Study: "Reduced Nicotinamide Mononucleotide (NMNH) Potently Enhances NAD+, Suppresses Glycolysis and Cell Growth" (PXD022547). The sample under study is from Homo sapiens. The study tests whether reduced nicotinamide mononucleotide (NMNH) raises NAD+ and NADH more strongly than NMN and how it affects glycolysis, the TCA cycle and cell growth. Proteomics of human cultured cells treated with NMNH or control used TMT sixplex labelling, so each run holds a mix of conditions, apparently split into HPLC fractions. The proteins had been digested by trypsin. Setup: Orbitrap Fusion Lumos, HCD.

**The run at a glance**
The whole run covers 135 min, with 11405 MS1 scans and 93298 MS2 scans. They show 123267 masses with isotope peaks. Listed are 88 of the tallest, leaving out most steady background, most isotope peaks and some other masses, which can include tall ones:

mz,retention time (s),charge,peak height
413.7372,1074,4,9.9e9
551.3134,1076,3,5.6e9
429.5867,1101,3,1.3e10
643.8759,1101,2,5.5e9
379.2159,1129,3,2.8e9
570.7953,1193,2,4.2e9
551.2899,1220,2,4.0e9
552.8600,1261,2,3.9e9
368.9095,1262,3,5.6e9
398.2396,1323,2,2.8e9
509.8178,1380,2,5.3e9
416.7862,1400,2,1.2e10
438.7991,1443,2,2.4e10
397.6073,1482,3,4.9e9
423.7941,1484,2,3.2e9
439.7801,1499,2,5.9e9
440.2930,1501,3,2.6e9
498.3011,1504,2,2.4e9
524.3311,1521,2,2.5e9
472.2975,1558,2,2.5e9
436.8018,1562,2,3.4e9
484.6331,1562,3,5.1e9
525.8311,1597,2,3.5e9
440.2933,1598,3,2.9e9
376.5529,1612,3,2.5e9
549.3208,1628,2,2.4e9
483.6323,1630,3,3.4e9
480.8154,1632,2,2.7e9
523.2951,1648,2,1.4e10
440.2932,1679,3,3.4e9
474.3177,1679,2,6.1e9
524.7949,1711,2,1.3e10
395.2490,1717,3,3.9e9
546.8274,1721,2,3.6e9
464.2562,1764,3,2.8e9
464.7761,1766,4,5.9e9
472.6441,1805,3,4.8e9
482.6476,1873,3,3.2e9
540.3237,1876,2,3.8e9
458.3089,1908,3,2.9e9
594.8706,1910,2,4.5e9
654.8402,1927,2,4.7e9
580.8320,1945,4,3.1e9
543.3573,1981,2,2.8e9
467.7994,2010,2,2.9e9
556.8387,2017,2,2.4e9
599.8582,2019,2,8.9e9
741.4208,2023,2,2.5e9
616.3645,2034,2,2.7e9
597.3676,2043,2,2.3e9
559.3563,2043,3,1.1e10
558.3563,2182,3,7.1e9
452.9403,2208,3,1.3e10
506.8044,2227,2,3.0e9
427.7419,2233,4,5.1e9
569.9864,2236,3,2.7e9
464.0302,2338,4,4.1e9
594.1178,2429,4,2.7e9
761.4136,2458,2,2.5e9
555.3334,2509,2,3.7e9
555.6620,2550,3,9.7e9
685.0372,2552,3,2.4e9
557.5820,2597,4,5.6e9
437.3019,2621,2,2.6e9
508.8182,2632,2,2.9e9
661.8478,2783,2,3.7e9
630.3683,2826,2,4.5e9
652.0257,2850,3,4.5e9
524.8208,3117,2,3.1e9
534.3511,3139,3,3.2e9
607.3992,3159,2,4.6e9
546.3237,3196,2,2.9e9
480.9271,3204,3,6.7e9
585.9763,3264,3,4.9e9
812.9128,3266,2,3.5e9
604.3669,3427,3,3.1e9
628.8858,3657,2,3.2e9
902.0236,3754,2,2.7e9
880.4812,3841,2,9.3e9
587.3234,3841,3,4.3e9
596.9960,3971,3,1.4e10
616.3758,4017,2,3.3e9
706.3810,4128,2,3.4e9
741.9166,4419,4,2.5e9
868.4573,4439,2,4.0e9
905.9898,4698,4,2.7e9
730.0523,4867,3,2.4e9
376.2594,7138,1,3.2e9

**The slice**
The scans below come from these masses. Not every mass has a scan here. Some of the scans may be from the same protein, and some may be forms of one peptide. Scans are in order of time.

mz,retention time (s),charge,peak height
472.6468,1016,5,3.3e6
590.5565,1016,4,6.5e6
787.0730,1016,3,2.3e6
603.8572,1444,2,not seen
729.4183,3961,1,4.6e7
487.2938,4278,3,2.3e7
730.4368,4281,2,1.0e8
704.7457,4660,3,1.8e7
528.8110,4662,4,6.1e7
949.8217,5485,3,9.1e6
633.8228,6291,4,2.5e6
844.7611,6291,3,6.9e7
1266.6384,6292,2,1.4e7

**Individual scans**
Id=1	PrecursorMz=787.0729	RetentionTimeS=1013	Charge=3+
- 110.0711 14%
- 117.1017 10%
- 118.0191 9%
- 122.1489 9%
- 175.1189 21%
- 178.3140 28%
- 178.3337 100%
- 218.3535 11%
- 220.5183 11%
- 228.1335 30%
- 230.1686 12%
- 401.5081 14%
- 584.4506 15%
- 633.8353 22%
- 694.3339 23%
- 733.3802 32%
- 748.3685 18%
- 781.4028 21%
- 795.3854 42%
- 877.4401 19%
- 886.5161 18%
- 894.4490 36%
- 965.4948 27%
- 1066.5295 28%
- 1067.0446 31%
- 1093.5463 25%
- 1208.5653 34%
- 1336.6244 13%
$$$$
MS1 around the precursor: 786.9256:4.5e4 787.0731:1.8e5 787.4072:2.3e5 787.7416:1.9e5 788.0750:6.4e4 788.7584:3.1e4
Peak annotations: 175.1189: y1, 694.3339: y6, 795.3854: y7, 894.4490: y8, 965.4948: y9, 1093.5463: y10, 1208.5653: y11, 1336.6244: y12, 1066.5295: y17^2, 228.1335: b2, 886.5161: b6, 633.8353: b9^2, 733.3802: b11^2, 877.4401: y8-NH3, 781.4028: parent-NH3^3, 110.0711: immonium H, 230.1686: intact tag
Suggested sequence: VQATEK(tmt)HQDQAVTSSAHHR
Confidence: confident

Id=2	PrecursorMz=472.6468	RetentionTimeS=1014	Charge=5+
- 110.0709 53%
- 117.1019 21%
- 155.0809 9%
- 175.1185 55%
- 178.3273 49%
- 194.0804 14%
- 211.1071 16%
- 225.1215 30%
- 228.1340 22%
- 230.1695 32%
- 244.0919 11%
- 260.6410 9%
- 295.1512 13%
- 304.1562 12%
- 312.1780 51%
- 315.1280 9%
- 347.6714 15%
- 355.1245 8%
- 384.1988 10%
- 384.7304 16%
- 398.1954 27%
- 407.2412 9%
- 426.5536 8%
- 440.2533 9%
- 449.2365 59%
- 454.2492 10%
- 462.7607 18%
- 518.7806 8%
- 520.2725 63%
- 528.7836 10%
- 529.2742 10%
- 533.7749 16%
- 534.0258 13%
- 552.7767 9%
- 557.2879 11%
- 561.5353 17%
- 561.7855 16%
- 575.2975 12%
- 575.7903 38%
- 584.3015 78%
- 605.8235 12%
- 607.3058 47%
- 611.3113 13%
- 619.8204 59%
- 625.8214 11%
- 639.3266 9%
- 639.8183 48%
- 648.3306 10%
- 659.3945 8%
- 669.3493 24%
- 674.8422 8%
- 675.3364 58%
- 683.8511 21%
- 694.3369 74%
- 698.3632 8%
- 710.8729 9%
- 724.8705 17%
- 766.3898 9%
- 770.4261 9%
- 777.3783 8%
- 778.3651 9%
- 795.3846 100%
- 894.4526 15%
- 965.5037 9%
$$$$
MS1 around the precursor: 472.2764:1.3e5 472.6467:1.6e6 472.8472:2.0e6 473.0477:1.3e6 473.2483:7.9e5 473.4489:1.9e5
The same neutral mass as scan 1, at another charge and at about the same time. Recurring here: scan 1's b2, y1, y6, y7 and y8.
Peak annotations: 175.1185: y1, 312.1780: y2, 449.2365: y3, 225.1215: y3^2, 520.2725: y4, 260.6410: y4^2, 607.3058: y5, 304.1562: y5^2, 694.3369: y6, 347.6714: y6^2, 795.3846: y7, 398.1954: y7^2, 894.4526: y8, 228.1340: b2, 295.1512: y2-NH3, 777.3783: y7-H2O, 778.3651: y7-NH3, 211.1071: b2-NH3, 724.8705: b11-NH3^2, 244.0919: int QD, 315.1280: int DQA, 659.3945: int ATEK(tmt), 110.0709: immonium H, 230.1695: intact tag
Suggested sequence: VQATEK(tmt)HQDQAVTSSAHHR
Confidence: confident

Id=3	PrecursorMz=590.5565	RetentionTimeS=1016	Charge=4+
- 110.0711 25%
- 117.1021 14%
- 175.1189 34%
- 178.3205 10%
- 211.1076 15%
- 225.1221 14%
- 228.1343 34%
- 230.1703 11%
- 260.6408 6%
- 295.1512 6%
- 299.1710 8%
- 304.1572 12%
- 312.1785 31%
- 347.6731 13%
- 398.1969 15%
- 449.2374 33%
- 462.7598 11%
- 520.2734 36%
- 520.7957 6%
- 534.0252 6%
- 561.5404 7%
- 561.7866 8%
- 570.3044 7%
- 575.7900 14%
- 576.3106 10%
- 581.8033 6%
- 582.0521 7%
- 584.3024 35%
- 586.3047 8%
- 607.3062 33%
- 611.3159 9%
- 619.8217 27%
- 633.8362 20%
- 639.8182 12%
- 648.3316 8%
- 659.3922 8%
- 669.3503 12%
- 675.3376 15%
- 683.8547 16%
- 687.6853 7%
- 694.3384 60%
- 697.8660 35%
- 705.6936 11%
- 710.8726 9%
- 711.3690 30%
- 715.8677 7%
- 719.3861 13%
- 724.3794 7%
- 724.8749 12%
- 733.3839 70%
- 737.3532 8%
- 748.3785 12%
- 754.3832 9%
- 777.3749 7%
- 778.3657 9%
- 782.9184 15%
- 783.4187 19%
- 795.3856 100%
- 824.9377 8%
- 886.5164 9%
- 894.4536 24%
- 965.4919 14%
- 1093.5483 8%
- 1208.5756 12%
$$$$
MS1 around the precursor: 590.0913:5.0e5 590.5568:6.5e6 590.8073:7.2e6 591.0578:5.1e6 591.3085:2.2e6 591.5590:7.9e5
The same neutral mass as scan 1, in a different charge state and at about the same time. Shared peaks include that scan's b11^2, y1, y6, y7, y8, y9, y10 and y11.
Peak annotations: 175.1189: y1, 312.1785: y2, 449.2374: y3, 225.1221: y3^2, 520.2734: y4, 260.6408: y4^2, 607.3062: y5, 304.1572: y5^2, 694.3384: y6, 347.6731: y6^2, 795.3856: y7, 398.1969: y7^2, 894.4536: y8, 965.4919: y9, 1093.5483: y10, 1208.5756: y11, 737.3532: y13^2, 687.6853: y16^3, 711.3690: y17^3, 228.1343: b2, 299.1710: b3, 886.5164: b6, 633.8362: b9^2, 697.8660: b10^2, 733.3839: b11^2, 782.9184: b12^2, 295.1512: y2-NH3, 777.3749: y7-H2O, 778.3657: y7-NH3, 211.1076: b2-NH3, 724.3794: b11-H2O^2, 724.8749: b11-NH3^2, 586.3047: parent-NH3^4, 659.3922: int ATEK(tmt), 110.0711: immonium H, 230.1703: intact tag, 783.4187: b12^2 M+1
Suggested sequence: VQATEK(tmt)HQDQAVTSSAHHR
Confidence: confident

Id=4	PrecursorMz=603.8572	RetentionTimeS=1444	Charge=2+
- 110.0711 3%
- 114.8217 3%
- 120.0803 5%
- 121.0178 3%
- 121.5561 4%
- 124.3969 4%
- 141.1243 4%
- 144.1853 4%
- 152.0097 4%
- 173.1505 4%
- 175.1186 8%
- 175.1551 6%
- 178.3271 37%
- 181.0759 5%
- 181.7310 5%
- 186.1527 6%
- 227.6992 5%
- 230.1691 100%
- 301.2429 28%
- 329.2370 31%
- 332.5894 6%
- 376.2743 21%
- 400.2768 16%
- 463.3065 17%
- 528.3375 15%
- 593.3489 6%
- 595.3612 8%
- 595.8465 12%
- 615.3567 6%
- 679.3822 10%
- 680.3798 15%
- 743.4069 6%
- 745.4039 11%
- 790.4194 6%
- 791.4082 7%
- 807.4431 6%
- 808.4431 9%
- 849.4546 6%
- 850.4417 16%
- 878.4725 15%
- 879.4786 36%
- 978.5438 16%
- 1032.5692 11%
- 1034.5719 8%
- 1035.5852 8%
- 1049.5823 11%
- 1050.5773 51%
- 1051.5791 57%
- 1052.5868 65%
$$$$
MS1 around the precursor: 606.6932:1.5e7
Peak annotations: 376.2743: y1, 463.3065: y2, 679.3822: y4, 807.4431: y5, 878.4725: y6, 329.2370: b1, 400.2768: b2, 528.3375: b3, 615.3567: b4, 790.4194: y5-NH3, 301.2429: a1, 230.1691: intact tag
Suggested sequence: (tmt)-VAQSESK(tmt)
Confidence: confident

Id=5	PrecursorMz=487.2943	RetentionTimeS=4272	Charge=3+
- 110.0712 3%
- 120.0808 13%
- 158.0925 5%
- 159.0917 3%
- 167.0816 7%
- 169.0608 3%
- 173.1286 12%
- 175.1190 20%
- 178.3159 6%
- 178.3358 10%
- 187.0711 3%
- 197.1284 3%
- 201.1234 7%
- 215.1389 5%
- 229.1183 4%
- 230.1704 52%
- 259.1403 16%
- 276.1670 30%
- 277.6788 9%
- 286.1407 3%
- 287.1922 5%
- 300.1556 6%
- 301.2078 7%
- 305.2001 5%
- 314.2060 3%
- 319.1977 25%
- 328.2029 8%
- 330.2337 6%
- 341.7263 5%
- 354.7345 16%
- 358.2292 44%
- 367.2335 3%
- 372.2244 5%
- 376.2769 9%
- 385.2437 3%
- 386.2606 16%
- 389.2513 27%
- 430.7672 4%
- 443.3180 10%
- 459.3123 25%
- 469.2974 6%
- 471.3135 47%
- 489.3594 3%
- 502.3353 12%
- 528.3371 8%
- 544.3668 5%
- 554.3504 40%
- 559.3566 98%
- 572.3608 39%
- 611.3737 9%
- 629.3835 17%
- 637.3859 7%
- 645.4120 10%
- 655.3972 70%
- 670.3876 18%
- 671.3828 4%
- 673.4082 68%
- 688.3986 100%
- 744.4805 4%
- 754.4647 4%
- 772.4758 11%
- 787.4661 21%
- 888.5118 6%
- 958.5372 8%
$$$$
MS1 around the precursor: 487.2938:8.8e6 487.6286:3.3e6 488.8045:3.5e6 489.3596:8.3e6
Peak annotations: 175.1190: y1, 276.1670: y2, 389.2513: y3, 502.3353: y4, 559.3566: y5, 688.3986: y6, 787.4661: y7, 888.5118: y8, 287.1922: b1, 358.2292: b2, 471.3135: b3, 572.3608: b4, 673.4082: b5, 772.4758: b6, 958.5372: b8, 158.0925: y1-NH3, 259.1403: y2-NH3, 372.2244: y3-NH3, 670.3876: y6-H2O, 554.3504: b4-H2O, 655.3972: b5-H2O, 754.4647: b6-H2O, 330.2337: a2, 443.3180: a3, 544.3668: a4, 645.4120: a5, 744.4805: a6, 169.0608: int EG-H2O, 173.1286: int TV-CO, 187.0711: int EG, 197.1284: int LT-H2O, 201.1234: int TV, 215.1389: int LT, 229.1183: int VE, 286.1407: int VEG, 300.1556: int EGL, 385.2437: int GLIT, 230.1704: intact tag
Suggested sequence: (tmt)-GALTTVEGLITR
Confidence: confident

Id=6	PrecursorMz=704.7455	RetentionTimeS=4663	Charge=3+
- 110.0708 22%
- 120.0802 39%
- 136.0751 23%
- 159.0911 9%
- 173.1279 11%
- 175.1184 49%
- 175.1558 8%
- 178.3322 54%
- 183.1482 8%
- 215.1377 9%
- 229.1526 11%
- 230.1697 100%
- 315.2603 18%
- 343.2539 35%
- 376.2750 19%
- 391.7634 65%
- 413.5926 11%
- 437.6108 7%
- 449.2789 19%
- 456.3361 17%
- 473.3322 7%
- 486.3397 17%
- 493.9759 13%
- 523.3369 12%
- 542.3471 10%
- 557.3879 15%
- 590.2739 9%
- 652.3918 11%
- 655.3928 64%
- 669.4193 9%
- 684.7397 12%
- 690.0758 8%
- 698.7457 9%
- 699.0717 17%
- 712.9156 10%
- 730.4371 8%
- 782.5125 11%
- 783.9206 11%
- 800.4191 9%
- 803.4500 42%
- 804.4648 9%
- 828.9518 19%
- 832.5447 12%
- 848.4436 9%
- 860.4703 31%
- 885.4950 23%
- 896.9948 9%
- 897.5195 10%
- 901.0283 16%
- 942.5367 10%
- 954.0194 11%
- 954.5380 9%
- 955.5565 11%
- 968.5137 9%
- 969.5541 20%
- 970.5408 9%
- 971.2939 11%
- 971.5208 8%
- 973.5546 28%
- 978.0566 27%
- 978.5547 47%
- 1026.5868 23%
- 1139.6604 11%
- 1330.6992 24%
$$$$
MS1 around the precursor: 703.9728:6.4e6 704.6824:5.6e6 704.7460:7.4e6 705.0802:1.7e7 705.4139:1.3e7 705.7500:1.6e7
Peak annotations: 175.1184: y1, 782.5125: y4, 391.7634: y4^2, 449.2789: y5^2, 1026.5868: y6, 1139.6604: y7, 655.3928: y9^2, 712.9156: y10^2, 828.9518: y12^2, 885.4950: y13^2, 343.2539: b1, 456.3361: b2, 557.3879: b3, 803.4500: b5, 860.4703: b6, 973.5546: b7, 1330.6992: b10, 901.0283: b12^2, 969.5541: b13^2, 955.5565: b7-H2O, 315.2603: a1, 698.7457: parent-H2O^3, 699.0717: parent-NH3^3, 215.1377: int LT, 110.0708: immonium H, 230.1697: intact tag
Suggested sequence: (tmt)-ILTMDGLIEDIK(tmt)HR
Confidence: confident

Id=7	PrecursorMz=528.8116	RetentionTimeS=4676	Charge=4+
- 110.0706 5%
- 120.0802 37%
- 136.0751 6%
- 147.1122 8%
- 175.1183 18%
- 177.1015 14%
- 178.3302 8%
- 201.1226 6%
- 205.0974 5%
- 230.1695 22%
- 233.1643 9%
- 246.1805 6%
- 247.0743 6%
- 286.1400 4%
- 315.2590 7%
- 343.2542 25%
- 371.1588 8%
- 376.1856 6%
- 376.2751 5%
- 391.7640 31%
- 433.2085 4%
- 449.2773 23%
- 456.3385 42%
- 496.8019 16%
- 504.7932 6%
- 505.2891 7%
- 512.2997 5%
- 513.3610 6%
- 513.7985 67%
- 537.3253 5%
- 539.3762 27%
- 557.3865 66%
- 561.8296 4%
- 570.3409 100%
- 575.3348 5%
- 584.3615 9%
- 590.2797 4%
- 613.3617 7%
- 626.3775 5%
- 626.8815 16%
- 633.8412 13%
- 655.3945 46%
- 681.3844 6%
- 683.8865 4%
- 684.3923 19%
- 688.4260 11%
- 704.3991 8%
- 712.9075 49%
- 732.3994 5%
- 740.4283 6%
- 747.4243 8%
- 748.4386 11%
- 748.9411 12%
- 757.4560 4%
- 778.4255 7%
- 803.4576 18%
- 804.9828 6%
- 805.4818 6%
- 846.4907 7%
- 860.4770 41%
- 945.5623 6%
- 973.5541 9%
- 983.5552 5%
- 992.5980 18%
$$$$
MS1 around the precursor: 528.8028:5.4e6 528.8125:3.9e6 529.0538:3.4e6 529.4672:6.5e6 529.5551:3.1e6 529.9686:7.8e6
The same neutral mass as scan 6, at another charge and at about the same time. The peaks in common include scan 6's b5, b6, b7, y1, y4^2, y5^2, y9^2 and y10^2.
Peak annotations: 175.1183: y1, 391.7640: y4^2, 449.2773: y5^2, 513.7985: y6^2, 570.3409: y7^2, 626.8815: y8^2, 655.3945: y9^2, 712.9075: y10^2, 778.4255: y11^2, 343.2542: b1, 456.3385: b2, 557.3865: b3, 688.4260: b4, 803.4576: b5, 860.4770: b6, 973.5541: b7, 504.7932: y6-H2O^2, 505.2891: y6-NH3^2, 561.8296: y7-NH3^2, 704.3991: y10-NH3^2, 539.3762: b3-H2O, 315.2590: a1, 945.5623: a7, 247.0743: int MD, 286.1400: int DGL, 110.0706: immonium H, 230.1695: intact tag
Suggested sequence: (tmt)-ILTMDGLIEDIK(tmt)HR
Confidence: confident

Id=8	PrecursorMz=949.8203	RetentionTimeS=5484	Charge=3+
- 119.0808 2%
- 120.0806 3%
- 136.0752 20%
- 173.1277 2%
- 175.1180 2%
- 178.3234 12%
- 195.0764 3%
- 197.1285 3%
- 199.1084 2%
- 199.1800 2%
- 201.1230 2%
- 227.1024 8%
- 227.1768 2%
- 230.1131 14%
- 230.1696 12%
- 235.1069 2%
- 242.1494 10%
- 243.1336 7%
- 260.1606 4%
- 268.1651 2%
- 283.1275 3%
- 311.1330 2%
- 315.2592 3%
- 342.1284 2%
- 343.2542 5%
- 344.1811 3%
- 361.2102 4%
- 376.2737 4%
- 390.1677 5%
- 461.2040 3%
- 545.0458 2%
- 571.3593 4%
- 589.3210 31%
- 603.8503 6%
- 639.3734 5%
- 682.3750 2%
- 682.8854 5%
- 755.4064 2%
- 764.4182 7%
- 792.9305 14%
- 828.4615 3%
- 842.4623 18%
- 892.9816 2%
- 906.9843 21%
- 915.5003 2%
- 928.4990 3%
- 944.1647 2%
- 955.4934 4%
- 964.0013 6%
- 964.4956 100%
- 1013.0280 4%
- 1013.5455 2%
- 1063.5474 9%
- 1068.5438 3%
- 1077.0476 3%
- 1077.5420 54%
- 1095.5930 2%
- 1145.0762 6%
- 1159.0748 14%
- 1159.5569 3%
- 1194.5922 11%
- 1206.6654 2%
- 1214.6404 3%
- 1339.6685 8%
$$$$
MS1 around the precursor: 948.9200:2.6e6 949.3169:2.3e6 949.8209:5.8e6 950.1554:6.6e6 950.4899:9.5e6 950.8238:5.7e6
Peak annotations: 260.1606: y2, 361.2102: y3, 343.2542: b1, 589.3210: b3, 603.8503: b6^2, 639.3734: b7^2, 682.8854: b8^2, 764.4182: b9^2, 792.9305: b10^2, 842.4623: b11^2, 906.9843: b12^2, 964.4956: b13^2, 1013.0280: b14^2, 1077.5420: b15^2, 1159.0748: b16^2, 1194.5922: b17^2, 242.1494: y2-H2O, 243.1336: y2-NH3, 344.1811: y3-NH3, 755.4064: b9-H2O^2, 955.4934: b13-H2O^2, 1068.5438: b15-H2O^2, 315.2592: a1, 173.1277: int VT-CO, 199.1084: int PE-CO, 201.1230: int VT, 227.1024: int PE, 230.1131: int TQ, 235.1069: int YA, 342.1284: int EDP, 390.1677: int PEY, 461.2040: int PEYA, 136.0752: immonium Y, 230.1696: intact tag
Suggested sequence: (tmt)-IMDPYK(tmt)ASYGVEDPEYAVTQL
Confidence: confident

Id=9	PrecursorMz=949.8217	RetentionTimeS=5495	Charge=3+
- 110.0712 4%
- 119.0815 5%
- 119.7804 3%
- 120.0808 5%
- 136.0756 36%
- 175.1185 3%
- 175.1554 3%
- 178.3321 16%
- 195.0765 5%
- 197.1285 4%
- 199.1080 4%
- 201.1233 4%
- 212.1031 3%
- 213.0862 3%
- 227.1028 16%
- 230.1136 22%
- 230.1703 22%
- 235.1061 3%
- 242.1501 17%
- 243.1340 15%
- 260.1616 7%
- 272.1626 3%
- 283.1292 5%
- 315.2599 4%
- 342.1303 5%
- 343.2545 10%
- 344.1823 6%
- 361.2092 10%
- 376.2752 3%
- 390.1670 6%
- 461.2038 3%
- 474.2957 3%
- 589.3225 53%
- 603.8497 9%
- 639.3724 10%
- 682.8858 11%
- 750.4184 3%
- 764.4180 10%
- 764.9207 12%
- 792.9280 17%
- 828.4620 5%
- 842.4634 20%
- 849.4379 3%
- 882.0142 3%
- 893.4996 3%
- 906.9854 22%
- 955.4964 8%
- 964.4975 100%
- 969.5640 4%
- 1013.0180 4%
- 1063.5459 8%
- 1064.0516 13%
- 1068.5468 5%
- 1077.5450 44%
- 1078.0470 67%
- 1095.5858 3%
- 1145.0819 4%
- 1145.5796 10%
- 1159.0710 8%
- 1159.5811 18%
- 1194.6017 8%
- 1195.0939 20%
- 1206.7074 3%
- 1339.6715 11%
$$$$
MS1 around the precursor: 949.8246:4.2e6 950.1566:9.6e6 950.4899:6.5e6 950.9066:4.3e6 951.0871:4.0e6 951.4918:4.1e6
The same precursor as scan 8 and at about the same time. Recurring here: scan 8's b12^2, b13^2, b14^2, b15^2, b16^2, b17^2, y2 and y3.
Peak annotations: 260.1616: y2, 361.2092: y3, 343.2545: b1, 474.2957: b2, 589.3225: b3, 849.4379: b5, 1206.7074: b6, 603.8497: b6^2, 639.3724: b7^2, 682.8858: b8^2, 764.4180: b9^2, 792.9280: b10^2, 842.4634: b11^2, 906.9854: b12^2, 964.4975: b13^2, 1013.0180: b14^2, 1077.5450: b15^2, 1159.0710: b16^2, 1194.6017: b17^2, 242.1501: y2-H2O, 243.1340: y2-NH3, 344.1823: y3-NH3, 955.4964: b13-H2O^2, 1068.5468: b15-H2O^2, 315.2599: a1, 199.1080: int PE-CO, 201.1233: int VT, 212.1031: int TQ-H2O, 213.0862: int DP, 227.1028: int PE, 230.1136: int TQ, 235.1061: int YA, 272.1626: int AVT, 342.1303: int EDP, 390.1670: int PEY, 461.2038: int PEYA, 136.0756: immonium Y, 230.1703: intact tag, 764.9207: b9^2 M+1, 1078.0470: b15^2 M+1, 1159.5811: b16^2 M+1, 1195.0939: b17^2 M+1
Suggested sequence: (tmt)-IMDPYK(tmt)ASYGVEDPEYAVTQL
Confidence: confident

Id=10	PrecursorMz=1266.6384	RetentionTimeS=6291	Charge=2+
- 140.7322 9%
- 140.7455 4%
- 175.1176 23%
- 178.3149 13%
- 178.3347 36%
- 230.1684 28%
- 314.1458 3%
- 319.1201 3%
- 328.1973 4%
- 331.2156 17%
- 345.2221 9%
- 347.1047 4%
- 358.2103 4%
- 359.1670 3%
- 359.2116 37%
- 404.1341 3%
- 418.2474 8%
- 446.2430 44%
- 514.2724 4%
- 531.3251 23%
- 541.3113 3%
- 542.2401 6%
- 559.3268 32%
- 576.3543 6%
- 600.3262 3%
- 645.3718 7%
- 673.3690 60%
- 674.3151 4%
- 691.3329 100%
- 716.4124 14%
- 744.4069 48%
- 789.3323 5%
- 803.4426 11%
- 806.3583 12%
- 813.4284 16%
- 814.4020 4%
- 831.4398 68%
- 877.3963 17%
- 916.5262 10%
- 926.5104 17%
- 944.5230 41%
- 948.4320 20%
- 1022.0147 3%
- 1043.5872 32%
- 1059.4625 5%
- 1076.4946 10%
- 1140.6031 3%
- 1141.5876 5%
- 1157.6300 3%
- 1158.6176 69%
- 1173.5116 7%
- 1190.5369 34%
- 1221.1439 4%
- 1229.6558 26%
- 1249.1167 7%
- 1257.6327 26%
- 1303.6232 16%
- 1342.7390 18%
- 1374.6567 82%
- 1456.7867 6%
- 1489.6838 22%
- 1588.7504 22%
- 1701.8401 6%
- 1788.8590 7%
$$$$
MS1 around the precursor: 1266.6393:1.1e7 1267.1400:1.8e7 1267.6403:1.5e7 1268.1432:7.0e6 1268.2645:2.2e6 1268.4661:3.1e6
Peak annotations: 175.1176: y1, 345.2221: y3, 691.3329: y5, 806.3583: y6, 877.3963: y7, 948.4320: y8, 1076.4946: y9, 1190.5369: y10, 1303.6232: y11, 1374.6567: y12, 1489.6838: y13, 1588.7504: y14, 1701.8401: y15, 1788.8590: y16, 359.2116: b1, 446.2430: b2, 559.3268: b3, 673.3690: b4, 744.4069: b5, 831.4398: b6, 944.5230: b7, 1043.5872: b8, 1158.6176: b9, 1229.6558: b10, 1342.7390: b11, 1456.7867: b12, 328.1973: y3-NH3, 514.2724: y4-NH3, 789.3323: y6-NH3, 1059.4625: y9-NH3, 1173.5116: y10-NH3, 541.3113: b3-H2O, 813.4284: b6-H2O, 926.5104: b7-H2O, 1140.6031: b9-H2O, 1141.5876: b9-NH3, 331.2156: a1, 418.2474: a2, 645.3718: a4, 716.4124: a5, 803.4426: a6, 916.5262: a7, 1257.6327: parent-H2O^2, 314.1458: int NQA, 230.1684: intact tag
Suggested sequence: (tmt)-ESLNASIVDAINQAADC(cam)WGIR
Confidence: confident

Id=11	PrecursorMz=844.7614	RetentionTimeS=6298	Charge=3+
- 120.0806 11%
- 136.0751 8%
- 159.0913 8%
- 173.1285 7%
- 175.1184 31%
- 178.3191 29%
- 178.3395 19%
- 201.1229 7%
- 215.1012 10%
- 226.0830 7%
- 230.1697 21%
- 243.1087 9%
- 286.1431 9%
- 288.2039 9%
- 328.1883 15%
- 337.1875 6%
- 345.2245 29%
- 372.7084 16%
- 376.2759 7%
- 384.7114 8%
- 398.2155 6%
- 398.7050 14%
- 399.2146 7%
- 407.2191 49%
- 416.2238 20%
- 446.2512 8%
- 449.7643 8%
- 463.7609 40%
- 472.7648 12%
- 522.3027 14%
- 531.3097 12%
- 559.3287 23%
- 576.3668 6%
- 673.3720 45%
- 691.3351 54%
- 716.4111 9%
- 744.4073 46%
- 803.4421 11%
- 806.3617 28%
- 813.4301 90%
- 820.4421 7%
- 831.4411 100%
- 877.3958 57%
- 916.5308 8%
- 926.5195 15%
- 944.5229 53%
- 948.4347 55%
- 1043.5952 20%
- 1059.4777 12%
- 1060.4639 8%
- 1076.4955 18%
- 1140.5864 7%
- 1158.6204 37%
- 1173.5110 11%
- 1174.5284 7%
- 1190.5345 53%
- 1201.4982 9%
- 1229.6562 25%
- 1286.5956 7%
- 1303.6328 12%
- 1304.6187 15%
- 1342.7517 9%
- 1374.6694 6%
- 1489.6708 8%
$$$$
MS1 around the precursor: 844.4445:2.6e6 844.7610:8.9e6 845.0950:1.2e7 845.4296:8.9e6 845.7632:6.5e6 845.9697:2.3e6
The same neutral mass as scan 10, in a different charge state and at about the same time. Recurring here: that scan's y6, y7, y8, y9, y10, y11, y12 and y13.
Peak annotations: 175.1184: y1, 288.2039: y2, 345.2245: y3, 531.3097: y4, 691.3351: y5, 806.3617: y6, 877.3958: y7, 948.4347: y8, 1076.4955: y9, 1190.5345: y10, 1303.6328: y11, 1374.6694: y12, 1489.6708: y13, 446.2512: b2, 559.3287: b3, 673.3720: b4, 744.4073: b5, 831.4411: b6, 944.5229: b7, 1043.5952: b8, 1158.6204: b9, 1229.6562: b10, 1342.7517: b11, 1059.4777: y9-NH3, 1173.5110: y10-NH3, 1286.5956: y11-NH3, 813.4301: b6-H2O, 926.5195: b7-H2O, 716.4111: a5, 803.4421: a6, 916.5308: a7, 173.1285: int SL-CO, 201.1229: int SL, 215.1012: int VD, 243.1087: int NQ, 328.1883: int IVD, 159.0913: immonium W, 230.1697: intact tag
Suggested sequence: (tmt)-ESLNASIVDAINQAADC(cam)WGIR
Confidence: confident

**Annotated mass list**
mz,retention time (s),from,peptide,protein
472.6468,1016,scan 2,VQATEK(tmt)HQDQAVTSSAHHR,CEP170
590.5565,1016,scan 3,VQATEK(tmt)HQDQAVTSSAHHR,CEP170
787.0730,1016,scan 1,VQATEK(tmt)HQDQAVTSSAHHR,CEP170
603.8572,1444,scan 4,(tmt)-VAQSESK(tmt),CEP170
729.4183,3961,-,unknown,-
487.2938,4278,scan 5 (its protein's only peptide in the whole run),(tmt)-GALTTVEGLITR,ZPR1 (rests on one peptide)
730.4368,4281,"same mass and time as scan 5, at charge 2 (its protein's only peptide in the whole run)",(tmt)-GALTTVEGLITR,ZPR1 (rests on one peptide)
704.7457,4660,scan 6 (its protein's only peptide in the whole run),(tmt)-ILTMDGLIEDIK(tmt)HR,MRPS21 (rests on one peptide)
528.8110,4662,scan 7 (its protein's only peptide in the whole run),(tmt)-ILTMDGLIEDIK(tmt)HR,MRPS21 (rests on one peptide)
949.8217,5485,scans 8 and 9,(tmt)-IMDPYK(tmt)ASYGVEDPEYAVTQL,STOML2
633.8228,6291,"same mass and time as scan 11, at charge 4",(tmt)-ESLNASIVDAINQAADC(cam)WGIR,STOML2
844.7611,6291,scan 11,(tmt)-ESLNASIVDAINQAADC(cam)WGIR,STOML2
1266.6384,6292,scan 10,(tmt)-ESLNASIVDAINQAADC(cam)WGIR,STOML2

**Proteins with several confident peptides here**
- Scans 1, 2, 3 and 4: 2 peptides of Centrosomal protein of 170 kDa (CEP170, Q5SW79). These scans cover residues 413-431 and 802-808 of its 1584 residues.
- Scans 8, 9, 10 and 11: 2 peptides of Stomatin-like protein 2, mitochondrial (STOML2, Q9UJZ1). These scans cover residues 109-129 and 151-171 of its 356 residues.